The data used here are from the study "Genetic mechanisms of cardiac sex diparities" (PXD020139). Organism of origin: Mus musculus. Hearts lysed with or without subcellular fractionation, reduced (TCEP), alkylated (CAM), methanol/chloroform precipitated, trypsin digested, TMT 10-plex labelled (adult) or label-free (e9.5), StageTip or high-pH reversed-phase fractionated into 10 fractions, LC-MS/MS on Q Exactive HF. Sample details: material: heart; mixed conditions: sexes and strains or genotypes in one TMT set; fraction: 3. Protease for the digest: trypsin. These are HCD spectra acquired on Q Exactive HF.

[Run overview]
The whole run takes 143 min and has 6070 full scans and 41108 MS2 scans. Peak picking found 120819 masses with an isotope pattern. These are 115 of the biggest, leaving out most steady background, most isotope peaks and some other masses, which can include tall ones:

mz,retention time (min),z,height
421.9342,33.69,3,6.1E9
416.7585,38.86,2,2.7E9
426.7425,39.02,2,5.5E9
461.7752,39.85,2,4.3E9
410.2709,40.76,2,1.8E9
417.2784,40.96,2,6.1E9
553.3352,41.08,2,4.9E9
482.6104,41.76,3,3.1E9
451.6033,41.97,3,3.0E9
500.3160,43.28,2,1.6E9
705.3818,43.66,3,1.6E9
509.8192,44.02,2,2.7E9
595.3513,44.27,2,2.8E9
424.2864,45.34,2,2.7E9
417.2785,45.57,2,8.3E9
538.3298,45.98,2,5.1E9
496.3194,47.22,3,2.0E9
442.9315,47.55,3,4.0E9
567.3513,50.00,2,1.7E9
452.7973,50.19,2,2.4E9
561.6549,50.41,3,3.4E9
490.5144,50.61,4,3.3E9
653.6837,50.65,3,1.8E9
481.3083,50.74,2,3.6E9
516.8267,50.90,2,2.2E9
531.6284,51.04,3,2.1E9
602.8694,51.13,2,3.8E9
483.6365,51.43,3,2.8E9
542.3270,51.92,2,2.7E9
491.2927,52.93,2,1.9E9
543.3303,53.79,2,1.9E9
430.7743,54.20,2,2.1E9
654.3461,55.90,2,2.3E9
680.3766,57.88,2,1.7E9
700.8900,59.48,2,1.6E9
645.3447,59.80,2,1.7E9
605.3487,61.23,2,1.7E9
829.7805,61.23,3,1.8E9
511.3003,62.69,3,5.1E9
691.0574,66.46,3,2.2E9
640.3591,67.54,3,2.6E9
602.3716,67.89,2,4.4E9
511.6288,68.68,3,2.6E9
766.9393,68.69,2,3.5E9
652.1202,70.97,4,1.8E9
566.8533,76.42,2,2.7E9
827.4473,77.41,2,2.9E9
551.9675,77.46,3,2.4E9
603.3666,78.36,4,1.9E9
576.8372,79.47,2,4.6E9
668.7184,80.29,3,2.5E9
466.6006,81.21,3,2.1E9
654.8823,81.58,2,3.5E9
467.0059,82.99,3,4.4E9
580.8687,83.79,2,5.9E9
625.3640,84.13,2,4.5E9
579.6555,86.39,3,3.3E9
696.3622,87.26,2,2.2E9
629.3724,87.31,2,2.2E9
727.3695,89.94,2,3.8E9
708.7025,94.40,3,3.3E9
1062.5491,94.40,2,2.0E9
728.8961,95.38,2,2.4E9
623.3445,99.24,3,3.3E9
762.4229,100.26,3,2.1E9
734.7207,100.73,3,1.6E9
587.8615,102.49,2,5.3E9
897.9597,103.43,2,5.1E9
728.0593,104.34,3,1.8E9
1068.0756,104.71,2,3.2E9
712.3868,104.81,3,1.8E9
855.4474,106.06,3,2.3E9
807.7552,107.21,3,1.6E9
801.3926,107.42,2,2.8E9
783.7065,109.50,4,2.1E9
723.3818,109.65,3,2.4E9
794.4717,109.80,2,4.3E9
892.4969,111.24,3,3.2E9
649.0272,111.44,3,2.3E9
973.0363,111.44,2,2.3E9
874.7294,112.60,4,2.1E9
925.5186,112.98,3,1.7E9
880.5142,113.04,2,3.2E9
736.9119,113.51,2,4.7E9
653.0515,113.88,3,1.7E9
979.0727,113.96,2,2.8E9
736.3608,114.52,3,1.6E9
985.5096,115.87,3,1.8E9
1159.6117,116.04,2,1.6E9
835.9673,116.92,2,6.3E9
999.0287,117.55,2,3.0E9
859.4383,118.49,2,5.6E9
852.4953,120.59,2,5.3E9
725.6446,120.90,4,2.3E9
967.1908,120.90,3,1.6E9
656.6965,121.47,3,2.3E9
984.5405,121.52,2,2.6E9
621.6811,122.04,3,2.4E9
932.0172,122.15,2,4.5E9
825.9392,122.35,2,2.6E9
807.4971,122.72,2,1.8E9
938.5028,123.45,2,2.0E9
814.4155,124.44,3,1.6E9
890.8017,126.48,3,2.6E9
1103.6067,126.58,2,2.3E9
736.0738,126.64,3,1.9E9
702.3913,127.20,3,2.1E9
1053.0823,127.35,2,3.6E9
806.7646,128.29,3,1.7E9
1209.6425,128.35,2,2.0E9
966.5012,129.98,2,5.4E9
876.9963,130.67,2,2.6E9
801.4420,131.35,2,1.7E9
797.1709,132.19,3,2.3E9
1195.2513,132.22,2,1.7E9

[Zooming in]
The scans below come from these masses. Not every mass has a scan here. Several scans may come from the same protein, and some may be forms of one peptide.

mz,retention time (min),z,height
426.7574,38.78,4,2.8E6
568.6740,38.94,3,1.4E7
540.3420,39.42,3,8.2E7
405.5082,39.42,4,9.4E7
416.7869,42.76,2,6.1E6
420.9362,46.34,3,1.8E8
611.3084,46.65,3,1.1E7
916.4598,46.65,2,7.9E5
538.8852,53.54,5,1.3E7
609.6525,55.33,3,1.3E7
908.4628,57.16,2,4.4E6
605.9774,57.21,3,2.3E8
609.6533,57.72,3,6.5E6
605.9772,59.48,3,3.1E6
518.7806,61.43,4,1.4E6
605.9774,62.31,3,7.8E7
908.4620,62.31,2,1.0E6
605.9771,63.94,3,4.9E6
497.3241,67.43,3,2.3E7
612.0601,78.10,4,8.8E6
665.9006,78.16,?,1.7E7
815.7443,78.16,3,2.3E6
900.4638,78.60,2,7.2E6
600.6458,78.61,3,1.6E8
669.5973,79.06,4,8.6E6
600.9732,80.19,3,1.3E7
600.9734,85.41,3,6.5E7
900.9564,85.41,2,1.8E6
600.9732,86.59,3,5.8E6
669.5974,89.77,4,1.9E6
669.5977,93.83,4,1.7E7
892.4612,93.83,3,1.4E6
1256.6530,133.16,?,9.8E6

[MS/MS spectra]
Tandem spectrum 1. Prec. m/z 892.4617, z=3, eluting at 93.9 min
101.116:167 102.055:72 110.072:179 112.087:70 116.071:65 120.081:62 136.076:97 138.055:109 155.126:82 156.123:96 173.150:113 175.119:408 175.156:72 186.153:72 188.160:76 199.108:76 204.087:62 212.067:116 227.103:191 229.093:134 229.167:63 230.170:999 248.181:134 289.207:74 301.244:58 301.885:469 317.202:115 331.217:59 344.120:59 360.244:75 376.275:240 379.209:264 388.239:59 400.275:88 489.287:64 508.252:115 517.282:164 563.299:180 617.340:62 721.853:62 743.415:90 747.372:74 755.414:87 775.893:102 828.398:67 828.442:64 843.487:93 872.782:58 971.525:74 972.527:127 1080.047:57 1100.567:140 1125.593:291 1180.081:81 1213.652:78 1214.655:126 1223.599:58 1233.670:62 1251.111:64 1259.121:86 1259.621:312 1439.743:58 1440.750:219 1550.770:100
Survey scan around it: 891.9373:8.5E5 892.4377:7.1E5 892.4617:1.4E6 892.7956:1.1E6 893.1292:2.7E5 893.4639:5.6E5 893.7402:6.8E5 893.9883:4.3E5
Possible identities:
* (+229.16)-SAETEK(+229.16)EMAN(+0.98)MK(+229.16)EEFGR: almost certain
Annotation:
ion	m/z
intact tag	230.17
y1	175.12
y7	1125.59
y3	379.21
y7++	563.30
b3	517.28
y4	508.25
b1	317.20
b10++	775.89
b10	1550.77
y16++	1180.08
a2	360.24
b5	747.37
a1	289.21
immonium E	102.06
immonium R-NH3	112.09
a3	489.29
y10++	721.85
b7	1233.67
immonium F	120.08
b7++	617.34
b2	388.24
y8-NH3	1223.60
y14++	1080.05

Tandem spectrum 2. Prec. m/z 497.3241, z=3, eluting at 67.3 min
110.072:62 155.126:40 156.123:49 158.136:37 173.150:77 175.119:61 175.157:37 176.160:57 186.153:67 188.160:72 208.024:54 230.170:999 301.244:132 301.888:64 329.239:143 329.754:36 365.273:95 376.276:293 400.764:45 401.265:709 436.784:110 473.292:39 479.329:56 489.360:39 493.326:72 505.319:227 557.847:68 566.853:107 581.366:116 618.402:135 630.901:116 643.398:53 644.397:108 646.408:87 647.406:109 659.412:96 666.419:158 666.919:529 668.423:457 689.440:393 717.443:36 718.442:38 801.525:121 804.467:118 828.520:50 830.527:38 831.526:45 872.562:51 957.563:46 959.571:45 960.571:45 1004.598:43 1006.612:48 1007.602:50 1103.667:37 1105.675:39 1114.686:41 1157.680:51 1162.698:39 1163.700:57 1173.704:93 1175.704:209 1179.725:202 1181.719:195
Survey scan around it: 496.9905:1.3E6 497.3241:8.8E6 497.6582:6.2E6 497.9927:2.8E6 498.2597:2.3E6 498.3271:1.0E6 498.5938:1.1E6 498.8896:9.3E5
Possible identities:
* (+229.16)-VK(+229.16)DALEK(+229.16): almost certain
Annotation:
ion	m/z
intact tag	230.17
b3++	401.27
y4	689.44
y1	376.28
y2	505.32
b1	329.24
y3	618.40
a1	301.24
b3	801.53
y5	804.47
y6++	581.37
b4++	436.78
b5++	493.33
b6++	557.85
b4	872.56
b6	1114.69

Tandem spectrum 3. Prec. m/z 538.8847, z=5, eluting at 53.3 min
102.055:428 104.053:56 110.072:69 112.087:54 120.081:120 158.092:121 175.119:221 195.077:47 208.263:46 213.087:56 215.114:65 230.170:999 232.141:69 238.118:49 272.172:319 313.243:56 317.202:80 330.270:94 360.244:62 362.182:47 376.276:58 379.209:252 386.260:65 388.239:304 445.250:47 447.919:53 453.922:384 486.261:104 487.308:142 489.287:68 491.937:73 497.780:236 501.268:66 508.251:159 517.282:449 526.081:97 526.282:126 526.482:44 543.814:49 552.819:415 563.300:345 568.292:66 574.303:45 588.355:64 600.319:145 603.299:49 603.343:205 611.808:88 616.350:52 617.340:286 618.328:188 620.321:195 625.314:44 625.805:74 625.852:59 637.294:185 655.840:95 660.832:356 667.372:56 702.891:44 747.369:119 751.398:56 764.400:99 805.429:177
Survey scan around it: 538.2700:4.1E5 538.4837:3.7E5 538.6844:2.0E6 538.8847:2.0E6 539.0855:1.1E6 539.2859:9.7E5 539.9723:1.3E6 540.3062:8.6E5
Compared with scan 1, the neutral mass is about 15.02 Da heavier. Shared peaks include that scan's b2, b3, b5, b7++, y1, y3, y4 and y7++.
Possible identities:
* (+229.16)-SAETEK(+229.16)EM(+15.99)ANMK(+229.16)EEFGR: highly likely
Annotation:
ion	m/z
intact tag	230.17
b3	517.28
immonium E	102.06
b6++	552.82
y7++	563.30
b2	388.24
b7++	617.34
y3	379.21
y6++	497.78
y1	175.12
y8++	620.32
b4	618.33
y5	637.29
y4	508.25
b4-H2O	600.32
int EK(+229.16)	487.31
parent-CH4SO^5 M+1	526.28
y1-NH3	158.09
immonium F	120.08
b5	747.37
parent-CH4SO^5	526.08
y9++	655.84
y8-NH3++	611.81
b1	317.20
y2	232.14
a3	489.29
y2-NH3	215.11
int TEK(+229.16)	588.36
a2	360.24
immonium M	104.05
immonium R-NH3	112.09
int EK(+229.16)E	616.35
b6-H2O++	543.81
y3-NH3	362.18
parent-CH4SO^5 M+2	526.48

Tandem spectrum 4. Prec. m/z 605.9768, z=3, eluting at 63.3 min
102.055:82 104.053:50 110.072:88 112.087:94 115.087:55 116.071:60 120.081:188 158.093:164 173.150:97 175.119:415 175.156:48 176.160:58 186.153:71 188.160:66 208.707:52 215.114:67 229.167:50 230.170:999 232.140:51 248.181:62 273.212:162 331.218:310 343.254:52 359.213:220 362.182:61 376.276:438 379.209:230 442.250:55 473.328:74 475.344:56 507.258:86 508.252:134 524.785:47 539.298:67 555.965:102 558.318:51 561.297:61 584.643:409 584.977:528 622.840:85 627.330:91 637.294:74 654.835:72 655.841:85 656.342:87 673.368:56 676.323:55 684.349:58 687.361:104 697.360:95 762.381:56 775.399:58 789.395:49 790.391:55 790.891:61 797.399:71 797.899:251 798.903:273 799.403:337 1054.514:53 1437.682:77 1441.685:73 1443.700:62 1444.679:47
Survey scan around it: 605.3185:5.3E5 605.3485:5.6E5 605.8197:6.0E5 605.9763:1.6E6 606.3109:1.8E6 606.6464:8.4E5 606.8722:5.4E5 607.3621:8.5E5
Relative to scan 3, the neutral mass is about 874.48 Da lighter. The peaks in common include that scan's y1, y2, y3, y4, y5 and y9++.
Possible identities:
* (+229.16)-EM(+15.99)ANMK(+229.16)EEFGR: about even
* (+229.16)-EMANM(+15.99)K(+229.16)EEFGR: about even
Annotation (first sequence):
ion	m/z
intact tag	230.17
parent-CH4SO+++ M+1	584.98
y1	175.12
parent-CH4SO+++	584.64
a1	331.22
y3	379.21
b1	359.21
immonium F	120.08
y1-NH3	158.09
y4	508.25
immonium R-NH3	112.09
b4-CH4SO	627.33
y9++ M+1	656.34
y9++	655.84
immonium E	102.06
y5	637.29
b7++	654.84
y2-NH3	215.11
y3-NH3	362.18
b2-CH4SO	442.25
y2	232.14
immonium M	104.05

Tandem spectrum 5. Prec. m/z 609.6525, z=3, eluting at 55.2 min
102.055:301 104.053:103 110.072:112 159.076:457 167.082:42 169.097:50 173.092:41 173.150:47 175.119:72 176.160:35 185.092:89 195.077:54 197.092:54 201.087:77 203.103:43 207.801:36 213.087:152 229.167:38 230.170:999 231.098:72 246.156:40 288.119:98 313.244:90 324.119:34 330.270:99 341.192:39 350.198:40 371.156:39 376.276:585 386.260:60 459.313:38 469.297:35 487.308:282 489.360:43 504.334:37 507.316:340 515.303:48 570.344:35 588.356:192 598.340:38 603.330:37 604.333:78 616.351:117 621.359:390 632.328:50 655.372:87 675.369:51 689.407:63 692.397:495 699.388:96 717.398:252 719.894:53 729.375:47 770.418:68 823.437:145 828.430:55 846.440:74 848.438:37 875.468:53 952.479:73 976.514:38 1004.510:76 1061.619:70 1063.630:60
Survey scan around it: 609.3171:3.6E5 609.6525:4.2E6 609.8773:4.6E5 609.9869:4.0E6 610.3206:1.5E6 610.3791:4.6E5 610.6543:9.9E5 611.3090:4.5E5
Possible identities:
* SAETEK(+229.16)EMANMK(+229.16): almost certain
Annotation:
ion	m/z
intact tag	230.17
y1	376.28
y4	692.40
b2	159.08
y3	621.36
y2	507.32
immonium E	102.06
int EK(+229.16)	487.31
int ETEK(+229.16)	717.40
int TEK(+229.16)	588.36
int ET-H2O	213.09
y5	823.44
int EK(+229.16)E	616.35
immonium M	104.05
b3	288.12
y7++	655.37
y3-NH3	604.33
int AE	201.09
b7	1004.51
y6	952.48
int ET	231.10
y9++	770.42
b6	875.47
y8++	719.89
y4-NH3	675.37
int ET-CO	203.10
int AE-CO	173.09
b4-H2O	371.16
a7	976.51
int EK(+229.16)E-H2O	598.34
int EK(+229.16)-CO	459.31
int EK(+229.16)-H2O	469.30
int TEK(+229.16)-H2O	570.34

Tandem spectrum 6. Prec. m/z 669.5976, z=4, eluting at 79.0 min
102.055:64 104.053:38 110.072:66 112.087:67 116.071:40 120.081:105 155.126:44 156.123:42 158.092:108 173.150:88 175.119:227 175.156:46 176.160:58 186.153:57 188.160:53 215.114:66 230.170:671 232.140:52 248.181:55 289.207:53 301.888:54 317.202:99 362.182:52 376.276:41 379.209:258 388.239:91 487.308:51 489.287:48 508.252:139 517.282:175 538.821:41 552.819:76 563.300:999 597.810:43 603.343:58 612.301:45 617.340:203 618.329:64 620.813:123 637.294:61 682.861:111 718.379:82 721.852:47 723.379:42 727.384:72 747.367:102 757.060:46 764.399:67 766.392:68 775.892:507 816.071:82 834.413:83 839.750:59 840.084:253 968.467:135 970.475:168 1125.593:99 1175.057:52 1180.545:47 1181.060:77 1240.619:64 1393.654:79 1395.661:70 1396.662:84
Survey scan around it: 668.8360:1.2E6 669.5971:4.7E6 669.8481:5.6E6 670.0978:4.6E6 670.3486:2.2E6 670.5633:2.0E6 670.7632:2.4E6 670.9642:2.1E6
The same neutral mass as scan 1, at another charge, but 15 min earlier. Shared peaks include scan 1's b7++, b10++, y1, y3, y4, y7, y7++ and y10++.
Possible identities:
* (+229.16)-SAETEK(+229.16)EMAN(+0.98)MK(+229.16)EEFGR: almost certain
Annotation:
ion	m/z
y7++	563.30
intact tag	230.17
b10++	775.89
y3	379.21
y1	175.12
b7++	617.34
b3	517.28
y4	508.25
y8++	620.81
b8++	682.86
y1-NH3	158.09
immonium F	120.08
b5	747.37
b1	317.20
y7	1125.59
b2	388.24
b9++	718.38
b6++	552.82
b14+++	766.39
immonium R-NH3	112.09
y2-NH3	215.11
immonium E	102.06
y8	1240.62
b4	618.33
y5	637.29
a1	289.21
y2	232.14
y3-NH3	362.18
int EK(+229.16)	487.31
a3	489.29
y10++	721.85
y8-NH3++	612.30
b13+++	723.38
immonium M	104.05

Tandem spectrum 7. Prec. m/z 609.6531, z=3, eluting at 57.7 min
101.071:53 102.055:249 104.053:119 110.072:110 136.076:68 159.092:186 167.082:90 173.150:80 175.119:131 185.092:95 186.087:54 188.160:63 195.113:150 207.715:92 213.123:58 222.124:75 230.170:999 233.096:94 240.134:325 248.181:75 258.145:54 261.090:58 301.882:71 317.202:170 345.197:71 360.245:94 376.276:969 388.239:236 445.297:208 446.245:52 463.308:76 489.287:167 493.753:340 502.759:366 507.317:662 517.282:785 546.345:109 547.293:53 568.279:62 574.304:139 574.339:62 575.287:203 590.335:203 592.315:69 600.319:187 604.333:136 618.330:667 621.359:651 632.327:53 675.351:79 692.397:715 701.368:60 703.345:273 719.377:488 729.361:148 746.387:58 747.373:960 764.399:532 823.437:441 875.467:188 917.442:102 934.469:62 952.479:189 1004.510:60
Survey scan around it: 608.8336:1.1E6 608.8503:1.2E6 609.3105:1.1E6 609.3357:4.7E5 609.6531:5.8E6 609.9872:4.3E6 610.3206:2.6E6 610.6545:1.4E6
Same precursor as scan 5, but 3 min later. Shared peaks include that scan's b6, b7, y1, y2, y3, y4, y5 and y6.
Possible identities:
* SAETEK(+229.16)EMANMK(+229.16): almost certain
Annotation:
ion	m/z
intact tag	230.17
y1	376.28
y4	692.40
y2	507.32
y3	621.36
y5	823.44
b7++	502.76
b7-H2O++	493.75
immonium E	102.06
y6	952.48
b6	875.47
y3-NH3	604.33
immonium M	104.05
y6-H2O	934.47
b8++	568.28
b7	1004.51

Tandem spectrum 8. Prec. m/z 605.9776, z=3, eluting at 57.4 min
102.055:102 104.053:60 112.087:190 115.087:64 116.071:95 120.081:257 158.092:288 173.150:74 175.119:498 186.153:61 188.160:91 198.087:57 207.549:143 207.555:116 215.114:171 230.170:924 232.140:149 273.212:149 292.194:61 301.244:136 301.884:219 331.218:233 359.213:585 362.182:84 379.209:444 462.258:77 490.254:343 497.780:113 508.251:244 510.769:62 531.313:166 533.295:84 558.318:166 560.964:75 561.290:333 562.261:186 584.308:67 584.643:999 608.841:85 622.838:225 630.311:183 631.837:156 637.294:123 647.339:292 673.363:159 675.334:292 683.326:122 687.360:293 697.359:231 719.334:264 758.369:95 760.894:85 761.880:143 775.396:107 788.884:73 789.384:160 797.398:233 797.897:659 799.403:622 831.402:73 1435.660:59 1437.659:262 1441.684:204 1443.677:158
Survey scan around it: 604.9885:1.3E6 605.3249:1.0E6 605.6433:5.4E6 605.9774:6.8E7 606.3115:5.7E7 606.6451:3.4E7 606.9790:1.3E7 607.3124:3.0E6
Relative to scan 3, this peptide measures about 874.48 Da lighter. The peaks in common include scan 3's y1, y2, y3, y4, y5 and y6++.
Possible identities:
* (+229.16)-EMANM(+15.99)K(+229.16)EEFGR: almost certain
Annotation:
ion	m/z
parent-CH4SO+++	584.64
intact tag	230.17
b1	359.21
y1	175.12
y3	379.21
b2	490.25
b3	561.29
b4	675.33
a4	647.34
y1-NH3	158.09
immonium F	120.08
y4	508.25
a1	331.22
immonium R-NH3	112.09
y2-NH3	215.11
y2	232.14
y5	637.29
y6++	497.78
immonium E	102.06
b5-CH4SO	758.37
a3	533.30
y3-NH3	362.18
a2	462.26
immonium M	104.05

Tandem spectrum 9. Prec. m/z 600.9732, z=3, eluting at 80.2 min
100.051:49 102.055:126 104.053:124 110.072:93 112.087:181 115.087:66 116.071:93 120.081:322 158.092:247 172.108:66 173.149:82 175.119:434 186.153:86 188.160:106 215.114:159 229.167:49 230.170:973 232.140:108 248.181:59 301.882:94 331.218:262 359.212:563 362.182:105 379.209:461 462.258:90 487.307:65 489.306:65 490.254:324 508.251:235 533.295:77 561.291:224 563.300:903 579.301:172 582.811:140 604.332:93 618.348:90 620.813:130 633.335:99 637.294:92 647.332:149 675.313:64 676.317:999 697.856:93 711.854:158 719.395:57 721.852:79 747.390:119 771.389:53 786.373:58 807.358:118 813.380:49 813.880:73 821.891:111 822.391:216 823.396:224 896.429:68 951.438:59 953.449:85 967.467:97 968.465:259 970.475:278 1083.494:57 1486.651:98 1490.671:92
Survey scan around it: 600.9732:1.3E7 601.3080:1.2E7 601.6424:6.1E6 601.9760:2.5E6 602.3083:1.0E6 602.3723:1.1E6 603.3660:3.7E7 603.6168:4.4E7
Compared with scan 6, the neutral mass is about 874.46 Da lighter. Shared peaks include that scan's y1, y2, y3, y4, y5, y7++, y8++ and y10++.
Possible identities:
* (+229.16)-EMAN(+0.98)MK(+229.16)EEFGR: almost certain
Annotation:
ion	m/z
b4	676.32
intact tag	230.17
y7++	563.30
b1	359.21
y3	379.21
y1	175.12
b2	490.25
immonium F	120.08
a1	331.22
y1-NH3	158.09
y4	508.25
b3	561.29
immonium R-NH3	112.09
y2-NH3	215.11
b8++	711.85
b7++	647.33
b6++	582.81
y8++	620.81
immonium E	102.06
immonium M	104.05
int MK(+229.16)EE	747.39
b5	807.36
y2	232.14
y3-NH3	362.18
int N(+0.98)MK(+229.16)	604.33
y5	637.29
int MK(+229.16)E	618.35
a2	462.26
y10++	721.85
a3	533.30
int K(+229.16)E	487.31
int MK(+229.16)	489.31

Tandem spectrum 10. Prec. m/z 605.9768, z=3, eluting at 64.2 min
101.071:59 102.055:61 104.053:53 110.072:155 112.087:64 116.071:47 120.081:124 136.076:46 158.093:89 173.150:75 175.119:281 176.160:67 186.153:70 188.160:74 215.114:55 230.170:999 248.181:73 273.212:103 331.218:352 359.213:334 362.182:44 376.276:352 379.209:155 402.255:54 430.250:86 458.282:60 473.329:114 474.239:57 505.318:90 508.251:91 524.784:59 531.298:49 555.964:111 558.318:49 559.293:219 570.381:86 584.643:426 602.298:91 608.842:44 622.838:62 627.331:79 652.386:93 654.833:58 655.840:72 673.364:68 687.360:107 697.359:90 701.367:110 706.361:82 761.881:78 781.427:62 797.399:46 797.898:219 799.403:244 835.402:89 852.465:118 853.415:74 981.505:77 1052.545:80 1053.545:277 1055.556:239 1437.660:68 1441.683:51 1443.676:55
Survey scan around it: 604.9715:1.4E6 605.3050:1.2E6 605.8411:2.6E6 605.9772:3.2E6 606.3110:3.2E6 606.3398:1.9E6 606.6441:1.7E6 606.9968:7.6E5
The same precursor as scan 8, but 7 min later. A modification may sit on another residue here, which would move the fragments between the two sites. Recurring here: that scan's b1, y1, y3 and y4.
Possible identities:
* (+229.16)-EM(+15.99)ANMK(+229.16)EEFGR: highly likely
* (+229.16)-EMANM(+15.99)K(+229.16)EEFGR: less likely
Annotation (first sequence):
ion	m/z
intact tag	230.17
parent-CH4SO+++	584.64
a1	331.22
b1	359.21
y1	175.12
y3	379.21
immonium F	120.08
y4	508.25
y1-NH3	158.09
b4-CH4SO	627.33
y9++	655.84
immonium R-NH3	112.09
immonium E	102.06
b7++	654.83
y2-NH3	215.11
immonium M	104.05
y3-NH3	362.18

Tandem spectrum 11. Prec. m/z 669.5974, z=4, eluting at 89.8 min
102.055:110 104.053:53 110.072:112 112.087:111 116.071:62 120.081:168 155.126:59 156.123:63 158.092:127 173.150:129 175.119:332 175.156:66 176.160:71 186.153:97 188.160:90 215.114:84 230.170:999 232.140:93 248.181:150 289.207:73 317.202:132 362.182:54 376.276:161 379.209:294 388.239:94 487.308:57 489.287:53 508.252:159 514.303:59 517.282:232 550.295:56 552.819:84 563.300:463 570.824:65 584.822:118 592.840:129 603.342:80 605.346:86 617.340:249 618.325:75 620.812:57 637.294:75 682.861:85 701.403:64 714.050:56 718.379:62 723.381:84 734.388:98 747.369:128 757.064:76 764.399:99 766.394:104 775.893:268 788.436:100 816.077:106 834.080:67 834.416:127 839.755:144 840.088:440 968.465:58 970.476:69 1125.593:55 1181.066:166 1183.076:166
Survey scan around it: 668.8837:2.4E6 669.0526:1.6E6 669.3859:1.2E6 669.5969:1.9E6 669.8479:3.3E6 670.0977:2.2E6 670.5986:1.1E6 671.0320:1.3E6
The same precursor as scan 6, but 11 min later. The peaks in common include scan 6's y1, y2, y3, y4, y5, y7, y7++ and y8++.
Possible identities:
* (+229.16)-SAETEK(+229.16)EMAN(+0.98)MK(+229.16)EEFGR: almost certain
Annotation:
ion	m/z
intact tag	230.17
y7++	563.30
y1	175.12
y3	379.21
b10++	775.89
b7++	617.34
b3	517.28
immonium F	120.08
y4	508.25
b1	317.20
b5	747.37
y1-NH3	158.09
b16+++	834.42
immonium R-NH3	112.09
immonium E	102.06
b14+++	766.39
b2	388.24
y2	232.14
b8++	682.86
b13+++	723.38
b6++	552.82
y2-NH3	215.11
b4	618.33
y5	637.29
a1	289.21
b9++	718.38
y8++	620.81
int EK(+229.16)	487.31
y7	1125.59
y3-NH3	362.18
immonium M	104.05
a3	489.29

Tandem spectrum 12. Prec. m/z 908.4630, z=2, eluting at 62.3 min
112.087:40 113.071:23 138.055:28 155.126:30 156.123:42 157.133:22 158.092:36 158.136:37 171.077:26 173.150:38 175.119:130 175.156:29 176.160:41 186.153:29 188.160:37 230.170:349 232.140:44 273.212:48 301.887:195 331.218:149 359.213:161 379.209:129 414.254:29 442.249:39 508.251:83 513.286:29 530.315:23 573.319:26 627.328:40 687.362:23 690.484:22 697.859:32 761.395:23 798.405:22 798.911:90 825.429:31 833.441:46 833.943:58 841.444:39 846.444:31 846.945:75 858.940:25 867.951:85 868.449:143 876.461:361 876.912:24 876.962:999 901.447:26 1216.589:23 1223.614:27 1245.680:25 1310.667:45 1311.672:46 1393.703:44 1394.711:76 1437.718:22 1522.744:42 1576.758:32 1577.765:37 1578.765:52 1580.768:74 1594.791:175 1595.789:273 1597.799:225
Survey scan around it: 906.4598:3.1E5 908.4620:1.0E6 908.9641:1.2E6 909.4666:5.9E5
The same neutral mass as scan 8, in a different charge state, but 5 min later. A modification may sit on another residue here, which would move the fragments between the two sites. Recurring here: scan 8's b1, y1, y2, y3 and y4.
Possible identities:
* (+229.16)-EM(+15.99)ANMK(+229.16)EEFGR: highly likely
* (+229.16)-EMANM(+15.99)K(+229.16)EEFGR: less likely
Annotation (first sequence):
ion	m/z
parent-CH4SO++	876.46
intact tag	230.17
b1	359.21
a1	331.22
y1	175.12
y3	379.21
y4	508.25
y9 M+1	1311.67
y9	1310.67
y2	232.14
y10-CH4SO	1393.70
b4-CH4SO	627.33
immonium R-NH3	112.09
b2-CH4SO	442.25
y1-NH3	158.09
b3-CH4SO	513.29
b8	1437.72

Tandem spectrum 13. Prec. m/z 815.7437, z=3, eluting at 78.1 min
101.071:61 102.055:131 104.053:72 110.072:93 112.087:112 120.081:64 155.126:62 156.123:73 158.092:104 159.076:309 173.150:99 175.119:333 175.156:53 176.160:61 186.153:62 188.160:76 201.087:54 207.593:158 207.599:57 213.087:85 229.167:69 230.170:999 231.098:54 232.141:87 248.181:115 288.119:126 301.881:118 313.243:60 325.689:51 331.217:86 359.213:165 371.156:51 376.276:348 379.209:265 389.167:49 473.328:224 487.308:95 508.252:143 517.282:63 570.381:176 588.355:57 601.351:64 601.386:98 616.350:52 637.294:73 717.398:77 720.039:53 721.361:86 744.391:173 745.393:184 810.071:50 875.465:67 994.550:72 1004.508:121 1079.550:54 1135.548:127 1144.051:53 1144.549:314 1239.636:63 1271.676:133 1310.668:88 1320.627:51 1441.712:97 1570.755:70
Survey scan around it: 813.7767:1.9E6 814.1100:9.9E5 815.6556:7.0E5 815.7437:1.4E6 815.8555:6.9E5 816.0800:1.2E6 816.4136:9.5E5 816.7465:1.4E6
Against scan 11, the neutral mass is about 230.15 Da lighter. The peaks in common include scan 11's y1, y2, y3, y4 and y5.
Possible identities:
* SAETEK(+229.16)EMANMK(+229.16)EEFGR: almost certain
Annotation:
ion	m/z
intact tag	230.17
y1	175.12
b2	159.08
y3	379.21
y4	508.25
immonium E	102.06
b8	1135.55
b3	288.12
b7	1004.51
immonium R-NH3	112.09
y1-NH3	158.09
y10	1441.71
y9	1310.67
y2	232.14
y10++	721.36
int ETEK(+229.16)	717.40
y5	637.29
y6	994.55
immonium M	104.05
y11	1570.76
b6	875.47
immonium F	120.08
y8	1239.64
int TEK(+229.16)	588.36
y14++	1079.55
y14+++	720.04
int EK(+229.16)E	616.35
b10	1320.63
b4-H2O	371.16
parent-NH3+++	810.07
b4	389.17

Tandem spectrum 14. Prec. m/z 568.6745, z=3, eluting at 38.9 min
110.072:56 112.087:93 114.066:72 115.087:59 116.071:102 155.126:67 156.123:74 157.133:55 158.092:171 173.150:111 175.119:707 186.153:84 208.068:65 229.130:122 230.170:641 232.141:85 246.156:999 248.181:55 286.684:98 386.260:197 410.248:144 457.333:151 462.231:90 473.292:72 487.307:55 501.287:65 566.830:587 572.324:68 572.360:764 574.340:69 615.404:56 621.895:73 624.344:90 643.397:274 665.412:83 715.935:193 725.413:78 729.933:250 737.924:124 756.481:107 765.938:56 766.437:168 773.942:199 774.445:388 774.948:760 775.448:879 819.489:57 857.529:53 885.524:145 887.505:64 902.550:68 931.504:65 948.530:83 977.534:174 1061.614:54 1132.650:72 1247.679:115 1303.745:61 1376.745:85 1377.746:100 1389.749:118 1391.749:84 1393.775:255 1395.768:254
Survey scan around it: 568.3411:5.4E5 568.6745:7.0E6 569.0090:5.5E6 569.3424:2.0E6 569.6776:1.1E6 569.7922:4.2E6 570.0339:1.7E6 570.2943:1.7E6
Possible identities:
* VK(+229.16)DALEK(+229.16)SEAR: almost certain
Annotation:
ion	m/z
y2	246.16
b3	572.36
y1	175.12
intact tag	230.17
y8++	566.83
b4	643.40
b9++	729.93
y1-NH3	158.09
b2	457.33
b6	885.52
y5++	410.25
y2-NH3	229.13
y9	1247.68
b5	756.48
b3++	286.68
immonium R-NH3	112.09
y9++	624.34
y4	462.23
b8++	665.41
y6	948.53
b7++	621.90
int K(+229.16)D	473.29
y8	1132.65
int EK(+229.16)S	574.34
y6-NH3	931.50
y5	819.49
a4	615.40
int EK(+229.16)	487.31
y7	1061.61
a6	857.53

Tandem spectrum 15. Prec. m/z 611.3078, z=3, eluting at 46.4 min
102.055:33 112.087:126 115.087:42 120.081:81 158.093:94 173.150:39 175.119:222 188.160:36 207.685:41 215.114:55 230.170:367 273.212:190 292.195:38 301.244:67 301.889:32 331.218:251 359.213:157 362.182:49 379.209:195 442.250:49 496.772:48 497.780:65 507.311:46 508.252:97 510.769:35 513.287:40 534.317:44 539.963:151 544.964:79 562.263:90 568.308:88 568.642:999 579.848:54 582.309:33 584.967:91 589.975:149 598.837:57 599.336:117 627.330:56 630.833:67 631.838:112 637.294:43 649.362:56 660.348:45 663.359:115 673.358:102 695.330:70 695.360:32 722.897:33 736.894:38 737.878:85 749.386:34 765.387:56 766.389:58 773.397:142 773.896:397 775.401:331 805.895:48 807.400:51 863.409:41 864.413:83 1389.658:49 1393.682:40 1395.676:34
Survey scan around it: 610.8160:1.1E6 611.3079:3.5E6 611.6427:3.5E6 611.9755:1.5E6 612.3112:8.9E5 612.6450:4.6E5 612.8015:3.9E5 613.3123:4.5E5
Compared with scan 12, this peptide measures about 15.99 Da heavier. Recurring here: scan 12's b1, y1, y3 and y4.
Possible identities:
* (+229.16)-EM(+15.99)ANM(+15.99)K(+229.16)EEFGR: almost certain
Annotation:
ion	m/z
intact tag	230.17
a1	331.22
y1	175.12
y3	379.21
b1	359.21
parent-CH4SO+++	589.98
immonium R-NH3	112.09
y4	508.25
y1-NH3	158.09
immonium F	120.08
y6++	497.78
b4-CH4SO	627.33
y2-NH3	215.11
b2-CH4SO	442.25
y3-NH3	362.18
y5	637.29
b3-CH4SO	513.29
immonium E	102.06

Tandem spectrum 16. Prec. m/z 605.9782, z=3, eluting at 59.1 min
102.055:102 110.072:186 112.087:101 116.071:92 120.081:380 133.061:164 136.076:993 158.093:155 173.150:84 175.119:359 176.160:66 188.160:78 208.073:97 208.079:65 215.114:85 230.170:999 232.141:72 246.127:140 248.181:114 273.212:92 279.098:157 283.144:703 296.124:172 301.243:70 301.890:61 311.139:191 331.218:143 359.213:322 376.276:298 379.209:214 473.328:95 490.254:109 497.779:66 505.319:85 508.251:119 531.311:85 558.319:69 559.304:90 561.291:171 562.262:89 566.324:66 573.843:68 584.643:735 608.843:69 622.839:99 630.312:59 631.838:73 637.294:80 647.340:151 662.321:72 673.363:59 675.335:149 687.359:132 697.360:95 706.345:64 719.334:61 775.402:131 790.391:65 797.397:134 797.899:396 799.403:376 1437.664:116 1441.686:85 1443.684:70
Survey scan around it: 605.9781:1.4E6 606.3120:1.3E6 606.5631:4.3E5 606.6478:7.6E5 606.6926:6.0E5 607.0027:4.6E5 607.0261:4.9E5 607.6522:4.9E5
The same neutral mass as scan 12, at another charge, but 3 min earlier. A modification may sit on another residue here, which would move the fragments between the two sites. The peaks in common include scan 12's b1, y1, y2, y3 and y4.
Possible identities:
* (+229.16)-EMANM(+15.99)K(+229.16)EEFGR: almost certain
Annotation:
ion	m/z
intact tag	230.17
parent-CH4SO+++	584.64
immonium F	120.08
y1	175.12
b1	359.21
y3	379.21
b3	561.29
y1-NH3	158.09
a4	647.34
b4	675.34
a1	331.22
y4	508.25
b2	490.25
immonium E	102.06
immonium R-NH3	112.09
y2-NH3	215.11
y5	637.29
y2	232.14
y6++	497.78

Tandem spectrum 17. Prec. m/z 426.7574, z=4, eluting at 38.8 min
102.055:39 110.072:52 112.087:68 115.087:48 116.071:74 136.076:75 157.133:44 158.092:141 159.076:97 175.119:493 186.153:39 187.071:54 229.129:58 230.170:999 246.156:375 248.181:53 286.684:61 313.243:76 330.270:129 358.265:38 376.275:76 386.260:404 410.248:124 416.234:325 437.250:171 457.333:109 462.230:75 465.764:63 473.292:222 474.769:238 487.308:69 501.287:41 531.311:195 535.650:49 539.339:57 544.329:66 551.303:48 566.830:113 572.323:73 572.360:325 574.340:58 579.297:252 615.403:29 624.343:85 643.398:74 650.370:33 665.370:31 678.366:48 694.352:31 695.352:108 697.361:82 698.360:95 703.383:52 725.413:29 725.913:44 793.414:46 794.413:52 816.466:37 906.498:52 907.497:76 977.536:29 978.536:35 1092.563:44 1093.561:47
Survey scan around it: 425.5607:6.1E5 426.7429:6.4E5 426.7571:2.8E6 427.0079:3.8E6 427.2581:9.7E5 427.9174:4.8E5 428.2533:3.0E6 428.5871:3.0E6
Same neutral mass as scan 14, in a different charge state and at about the same time. The peaks in common include that scan's b3++, b4, y1, y2, y4, y5++, y8++ and y9++.
Possible identities:
* VK(+229.16)DALEK(+229.16)SEAR: almost certain
Annotation:
ion	m/z
intact tag	230.17
y1	175.12
y2	246.16
b3	572.36
y6++	474.77
y7++	531.31
y1-NH3	158.09
y5++	410.25
y8++	566.83
b2	457.33
y9++	624.34
y4	462.23
b4	643.40
immonium R-NH3	112.09
int K(+229.16)DA	544.33
y6-H2O++	465.76
b3++	286.68
int EK(+229.16)S	574.34
y2-NH3	229.13
int EK(+229.16)SE	703.38
y10+++	535.65
immonium E	102.06
a4	615.40

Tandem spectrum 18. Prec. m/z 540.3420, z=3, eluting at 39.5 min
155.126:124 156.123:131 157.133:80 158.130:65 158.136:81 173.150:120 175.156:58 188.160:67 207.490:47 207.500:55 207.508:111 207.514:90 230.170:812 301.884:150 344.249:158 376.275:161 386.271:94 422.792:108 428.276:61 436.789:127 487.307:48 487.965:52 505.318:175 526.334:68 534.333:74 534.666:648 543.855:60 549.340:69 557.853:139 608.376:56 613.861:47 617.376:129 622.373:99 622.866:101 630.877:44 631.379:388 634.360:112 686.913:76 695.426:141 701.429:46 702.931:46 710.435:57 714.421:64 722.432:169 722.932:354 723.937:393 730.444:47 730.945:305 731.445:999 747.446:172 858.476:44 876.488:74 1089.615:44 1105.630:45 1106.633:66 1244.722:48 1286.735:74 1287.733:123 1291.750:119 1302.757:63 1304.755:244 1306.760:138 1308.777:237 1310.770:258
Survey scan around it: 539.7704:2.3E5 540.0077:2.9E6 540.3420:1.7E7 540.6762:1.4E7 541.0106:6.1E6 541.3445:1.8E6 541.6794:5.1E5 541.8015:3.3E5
Possible identities:
* (+229.16)-RK(+229.16)ELEEK(+229.16): almost certain
Annotation:
ion	m/z
intact tag	230.17
parent-NH3+++	534.67
y2	505.32
y4	747.45
y1	376.28
b5++	557.85
y6++	617.38
b3++	436.79
y3	634.36
b6++	622.37
b1	386.27
parent-H2O+++	534.33
y5	876.49
b5-NH3++	549.34
b3-NH3++	428.28
y6-H2O++	608.38
y2-H2O	487.31
b6-NH3++	613.86
y5-H2O	858.48

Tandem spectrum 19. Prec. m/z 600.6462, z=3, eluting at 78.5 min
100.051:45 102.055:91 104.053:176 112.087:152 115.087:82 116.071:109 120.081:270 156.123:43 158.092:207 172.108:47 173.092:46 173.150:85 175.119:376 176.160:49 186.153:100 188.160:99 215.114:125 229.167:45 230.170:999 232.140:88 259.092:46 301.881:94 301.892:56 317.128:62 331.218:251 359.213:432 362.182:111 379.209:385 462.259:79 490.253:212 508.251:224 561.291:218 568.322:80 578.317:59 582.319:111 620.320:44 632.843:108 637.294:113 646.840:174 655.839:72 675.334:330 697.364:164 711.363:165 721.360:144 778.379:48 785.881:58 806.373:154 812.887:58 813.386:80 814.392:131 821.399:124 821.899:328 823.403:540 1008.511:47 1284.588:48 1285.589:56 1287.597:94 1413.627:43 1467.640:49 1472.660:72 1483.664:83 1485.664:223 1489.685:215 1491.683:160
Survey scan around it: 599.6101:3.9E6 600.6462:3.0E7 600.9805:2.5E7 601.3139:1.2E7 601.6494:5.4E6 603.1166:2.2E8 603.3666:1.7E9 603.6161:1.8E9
Compared with scan 9, this peptide measures about 0.98 Da lighter. Recurring here: scan 9's b1, b2, b3, y1, y2, y3, y4 and y5. Shifted by that mass, divided by the ion's charge: scan 9's b4 to 675.33, b5 to 806.37, b6++ to 582.32, b7++ to 646.84, b8++ to 711.36.
Possible identities:
* (+229.16)-EMANMK(+229.16)EEFGR: almost certain
Annotation:
ion	m/z
intact tag	230.17
b1	359.21
y3	379.21
y1	175.12
b4	675.33
immonium F	120.08
a1	331.22
y4	508.25
b3	561.29
b2	490.25
y1-NH3	158.09
immonium M	104.05
b7++	646.84
b8++	711.36
b5	806.37
immonium R-NH3	112.09
y10++	721.36
y2-NH3	215.11
y5	637.29
b6++	582.32
y3-NH3	362.18
immonium E	102.06
y2	232.14
a2	462.26
y9++	655.84
int MAN	317.13
a5	778.38
int EE	259.09
y8++	620.32

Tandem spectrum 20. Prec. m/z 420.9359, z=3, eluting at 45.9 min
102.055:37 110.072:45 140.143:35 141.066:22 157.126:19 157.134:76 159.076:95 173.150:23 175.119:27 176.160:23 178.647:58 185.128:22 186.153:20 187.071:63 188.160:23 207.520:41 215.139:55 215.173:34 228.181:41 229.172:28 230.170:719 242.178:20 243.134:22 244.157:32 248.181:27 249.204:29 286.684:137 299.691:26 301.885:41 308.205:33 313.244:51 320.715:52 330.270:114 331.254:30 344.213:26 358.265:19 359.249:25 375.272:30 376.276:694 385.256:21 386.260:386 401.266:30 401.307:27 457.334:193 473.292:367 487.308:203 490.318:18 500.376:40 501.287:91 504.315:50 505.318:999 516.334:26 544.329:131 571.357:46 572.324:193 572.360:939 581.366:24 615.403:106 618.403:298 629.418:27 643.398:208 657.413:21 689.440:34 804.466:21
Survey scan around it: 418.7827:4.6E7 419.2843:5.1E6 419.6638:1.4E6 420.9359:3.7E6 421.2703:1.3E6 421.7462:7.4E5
Compared with scan 2, the neutral mass is about 229.16 Da lighter. Recurring here: scan 2's y1, y2, y3, y4, y5 and y6++. Moved by the same mass, divided by the ion's charge: that scan's b3 to 572.36, b3++ to 286.68, b4 to 643.40.
Possible identities:
* VK(+229.16)DALEK(+229.16): almost certain
Annotation:
ion	m/z
y2	505.32
b3	572.36
intact tag	230.17
y1	376.28
int K(+229.16)D	473.29
y3	618.40
b4	643.40
y2-H2O	487.31
b2	457.33
b3++	286.68
int K(+229.16)DA	544.33
a4	615.40
int DA-CO	159.08
int AL-CO	157.13
int DA	187.07
int LE-CO	215.14
immonium E	102.06
y4	689.44
y2-H2O++	244.16
b2++	229.17
y1-NH3	359.25
y6++	581.37
int LE	243.13
int AL	185.13
int K(+229.16)DAL	657.41
y5	804.47
y1-H2O	358.27

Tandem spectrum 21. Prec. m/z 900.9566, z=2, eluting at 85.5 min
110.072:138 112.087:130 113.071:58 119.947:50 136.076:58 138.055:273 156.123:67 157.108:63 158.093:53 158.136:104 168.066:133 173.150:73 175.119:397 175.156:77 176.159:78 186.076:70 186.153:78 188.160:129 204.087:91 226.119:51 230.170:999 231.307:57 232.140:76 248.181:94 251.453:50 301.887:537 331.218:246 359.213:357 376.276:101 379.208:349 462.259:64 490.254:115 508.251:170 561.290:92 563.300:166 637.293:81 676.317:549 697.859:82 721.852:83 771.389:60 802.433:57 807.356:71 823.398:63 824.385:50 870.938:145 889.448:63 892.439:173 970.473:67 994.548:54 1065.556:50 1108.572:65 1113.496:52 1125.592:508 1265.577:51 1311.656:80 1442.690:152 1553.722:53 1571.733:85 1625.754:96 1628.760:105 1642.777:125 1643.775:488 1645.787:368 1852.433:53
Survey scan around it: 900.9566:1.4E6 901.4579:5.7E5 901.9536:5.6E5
The same neutral mass as scan 9, in a different charge state, but 5 min later. The peaks in common include that scan's b5, y1, y2, y3, y4, y5, y7++ and y10++.
Possible identities:
* (+229.16)-EMAN(+0.98)MK(+229.16)EEFGR: almost certain
Annotation:
ion	m/z
intact tag	230.17
b4	676.32
y7	1125.59
y1	175.12
b1	359.21
y3	379.21
a1	331.22
parent-NH3++	892.44
y4	508.25
y7++	563.30
y10	1442.69
immonium R-NH3	112.09
b2	490.25
b3	561.29
y10++	721.85
y5	637.29
y9	1311.66
y2	232.14
b5	807.36
y7-NH3	1108.57
a2	462.26
y1-H2O	157.11
y6	994.55
y1-NH3	158.09

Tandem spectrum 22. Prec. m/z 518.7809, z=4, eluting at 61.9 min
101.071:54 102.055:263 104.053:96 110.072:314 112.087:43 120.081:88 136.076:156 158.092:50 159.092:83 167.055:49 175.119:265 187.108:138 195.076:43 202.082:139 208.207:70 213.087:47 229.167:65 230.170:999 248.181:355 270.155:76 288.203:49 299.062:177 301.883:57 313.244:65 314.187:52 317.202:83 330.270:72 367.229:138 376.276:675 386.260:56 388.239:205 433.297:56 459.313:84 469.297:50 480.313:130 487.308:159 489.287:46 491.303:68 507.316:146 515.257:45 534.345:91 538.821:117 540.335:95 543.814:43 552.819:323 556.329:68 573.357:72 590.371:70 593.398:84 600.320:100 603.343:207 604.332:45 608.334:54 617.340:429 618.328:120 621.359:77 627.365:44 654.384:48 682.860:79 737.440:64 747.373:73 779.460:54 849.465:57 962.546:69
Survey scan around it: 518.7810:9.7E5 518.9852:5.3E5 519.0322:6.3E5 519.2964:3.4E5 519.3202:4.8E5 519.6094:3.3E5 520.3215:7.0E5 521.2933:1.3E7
Against scan 7, the neutral mass is about 245.16 Da heavier. Shared peaks include scan 7's y1, y2 and y3.
Possible identities:
* (+229.16)-SAETEK(+229.16)EM(+15.99)ANMK(+229.16): almost certain
Annotation:
ion	m/z
intact tag	230.17
y1	376.28
b7++	617.34
b6++	552.82
immonium E	102.06
b2	388.24
y2	507.32
b4	618.33
b4-H2O	600.32
immonium M	104.05
b1	317.20
y3	621.36
b5	747.37
b7-H2O++	608.33
a3	489.29
y3-NH3	604.33
b6-H2O++	543.81

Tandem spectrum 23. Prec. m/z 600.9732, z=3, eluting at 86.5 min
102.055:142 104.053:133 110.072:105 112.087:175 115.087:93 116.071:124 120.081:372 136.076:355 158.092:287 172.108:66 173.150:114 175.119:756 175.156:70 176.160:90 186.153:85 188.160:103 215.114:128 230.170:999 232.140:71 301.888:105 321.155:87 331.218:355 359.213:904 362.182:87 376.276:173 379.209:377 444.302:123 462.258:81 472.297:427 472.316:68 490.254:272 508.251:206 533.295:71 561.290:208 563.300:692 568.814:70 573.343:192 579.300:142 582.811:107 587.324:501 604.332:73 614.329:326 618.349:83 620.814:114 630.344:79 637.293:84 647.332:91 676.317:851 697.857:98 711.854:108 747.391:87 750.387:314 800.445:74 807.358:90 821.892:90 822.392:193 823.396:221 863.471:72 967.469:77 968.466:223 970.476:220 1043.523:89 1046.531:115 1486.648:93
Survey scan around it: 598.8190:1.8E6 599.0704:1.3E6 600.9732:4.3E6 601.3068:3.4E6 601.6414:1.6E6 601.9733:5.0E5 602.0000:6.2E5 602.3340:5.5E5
Same precursor as scan 9, but 6 min later. The peaks in common include that scan's b8++, y1, y2, y3, y4, y5, y7++ and y8++.
Possible identities:
* (+229.16)-EMAN(+0.98)MK(+229.16)EEFGR: almost certain
Annotation:
ion	m/z
intact tag	230.17
b1	359.21
b4	676.32
y1	175.12
y7++	563.30
y3	379.21
immonium F	120.08
a1	331.22
y1-NH3	158.09
b2	490.25
b3	561.29
y4	508.25
immonium R-NH3	112.09
immonium E	102.06
immonium M	104.05
y2-NH3	215.11
y8++	620.81
b8++	711.85
b6++	582.81
b7++	647.33
b5	807.36
y3-NH3	362.18
int MK(+229.16)EE	747.39
y5	637.29
int MK(+229.16)E	618.35
a2	462.26
int N(+0.98)MK(+229.16)	604.33
a3	533.30
y2	232.14

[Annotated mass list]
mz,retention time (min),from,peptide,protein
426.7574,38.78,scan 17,VK(+229.16)DALEK(+229.16)SEAR,Myh6 (or a close relative)
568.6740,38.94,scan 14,VK(+229.16)DALEK(+229.16)SEAR,Myh6 (or a close relative)
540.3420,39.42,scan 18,(+229.16)-RK(+229.16)ELEEK(+229.16),Myh6 (or a close relative)
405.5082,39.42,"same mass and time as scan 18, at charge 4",(+229.16)-RK(+229.16)ELEEK(+229.16),Myh6 (or a close relative)
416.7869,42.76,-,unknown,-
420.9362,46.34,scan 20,VK(+229.16)DALEK(+229.16),Myh6 (or a close relative)
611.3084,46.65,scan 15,(+229.16)-EM(+15.99)ANM(+15.99)K(+229.16)EEFGR,Myh6
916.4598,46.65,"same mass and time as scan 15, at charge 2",(+229.16)-EM(+15.99)ANM(+15.99)K(+229.16)EEFGR,Myh6
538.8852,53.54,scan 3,(+229.16)-SAETEK(+229.16)EM(+15.99)ANMK(+229.16)EEFGR,Myh6
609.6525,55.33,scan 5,SAETEK(+229.16)EMANMK(+229.16),Myh6 (or a close relative)
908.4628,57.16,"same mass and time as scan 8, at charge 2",(+229.16)-EMANM(+15.99)K(+229.16)EEFGR,Myh6
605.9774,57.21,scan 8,(+229.16)-EMANM(+15.99)K(+229.16)EEFGR,Myh6
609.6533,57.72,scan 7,SAETEK(+229.16)EMANMK(+229.16),Myh6 (or a close relative)
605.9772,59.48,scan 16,(+229.16)-EMANM(+15.99)K(+229.16)EEFGR,Myh6
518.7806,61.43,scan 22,(+229.16)-SAETEK(+229.16)EM(+15.99)ANMK(+229.16),Myh6 (or a close relative)
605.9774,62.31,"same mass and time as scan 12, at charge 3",(+229.16)-EM(+15.99)ANMK(+229.16)EEFGR (site uncertain),Myh6
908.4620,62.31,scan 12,(+229.16)-EM(+15.99)ANMK(+229.16)EEFGR (site uncertain),Myh6
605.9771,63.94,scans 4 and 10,(+229.16)-EM(+15.99)ANMK(+229.16)EEFGR (site uncertain),Myh6
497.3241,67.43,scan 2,(+229.16)-VK(+229.16)DALEK(+229.16),Myh6 (or a close relative)
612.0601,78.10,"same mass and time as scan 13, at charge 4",SAETEK(+229.16)EMANMK(+229.16)EEFGR,Myh6
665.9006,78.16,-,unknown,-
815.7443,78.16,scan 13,SAETEK(+229.16)EMANMK(+229.16)EEFGR,Myh6
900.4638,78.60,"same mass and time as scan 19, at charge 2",(+229.16)-EMANMK(+229.16)EEFGR,Myh6
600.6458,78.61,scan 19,(+229.16)-EMANMK(+229.16)EEFGR,Myh6
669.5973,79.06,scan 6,(+229.16)-SAETEK(+229.16)EMAN(+0.98)MK(+229.16)EEFGR,Myh6
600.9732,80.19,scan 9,(+229.16)-EMAN(+0.98)MK(+229.16)EEFGR,Myh6
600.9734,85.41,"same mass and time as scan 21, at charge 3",(+229.16)-EMAN(+0.98)MK(+229.16)EEFGR,Myh6
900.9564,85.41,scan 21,(+229.16)-EMAN(+0.98)MK(+229.16)EEFGR,Myh6
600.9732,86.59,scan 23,(+229.16)-EMAN(+0.98)MK(+229.16)EEFGR,Myh6
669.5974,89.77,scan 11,(+229.16)-SAETEK(+229.16)EMAN(+0.98)MK(+229.16)EEFGR,Myh6
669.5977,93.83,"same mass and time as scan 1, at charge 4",(+229.16)-SAETEK(+229.16)EMAN(+0.98)MK(+229.16)EEFGR,Myh6
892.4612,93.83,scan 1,(+229.16)-SAETEK(+229.16)EMAN(+0.98)MK(+229.16)EEFGR,Myh6
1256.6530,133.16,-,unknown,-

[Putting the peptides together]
- Scans 1, 2, 3, 4, 5, 6, 7, 8, 9, 10, 11, 12, 13, 14, 15, 16, 17, 18, 19, 20, 21, 22 and 23: 6 peptides of Myosin-6 (Myh6, Q02566). These scans cover residues 844-878 of its 1938 residues. 4 of the peptides could also come from a close relative.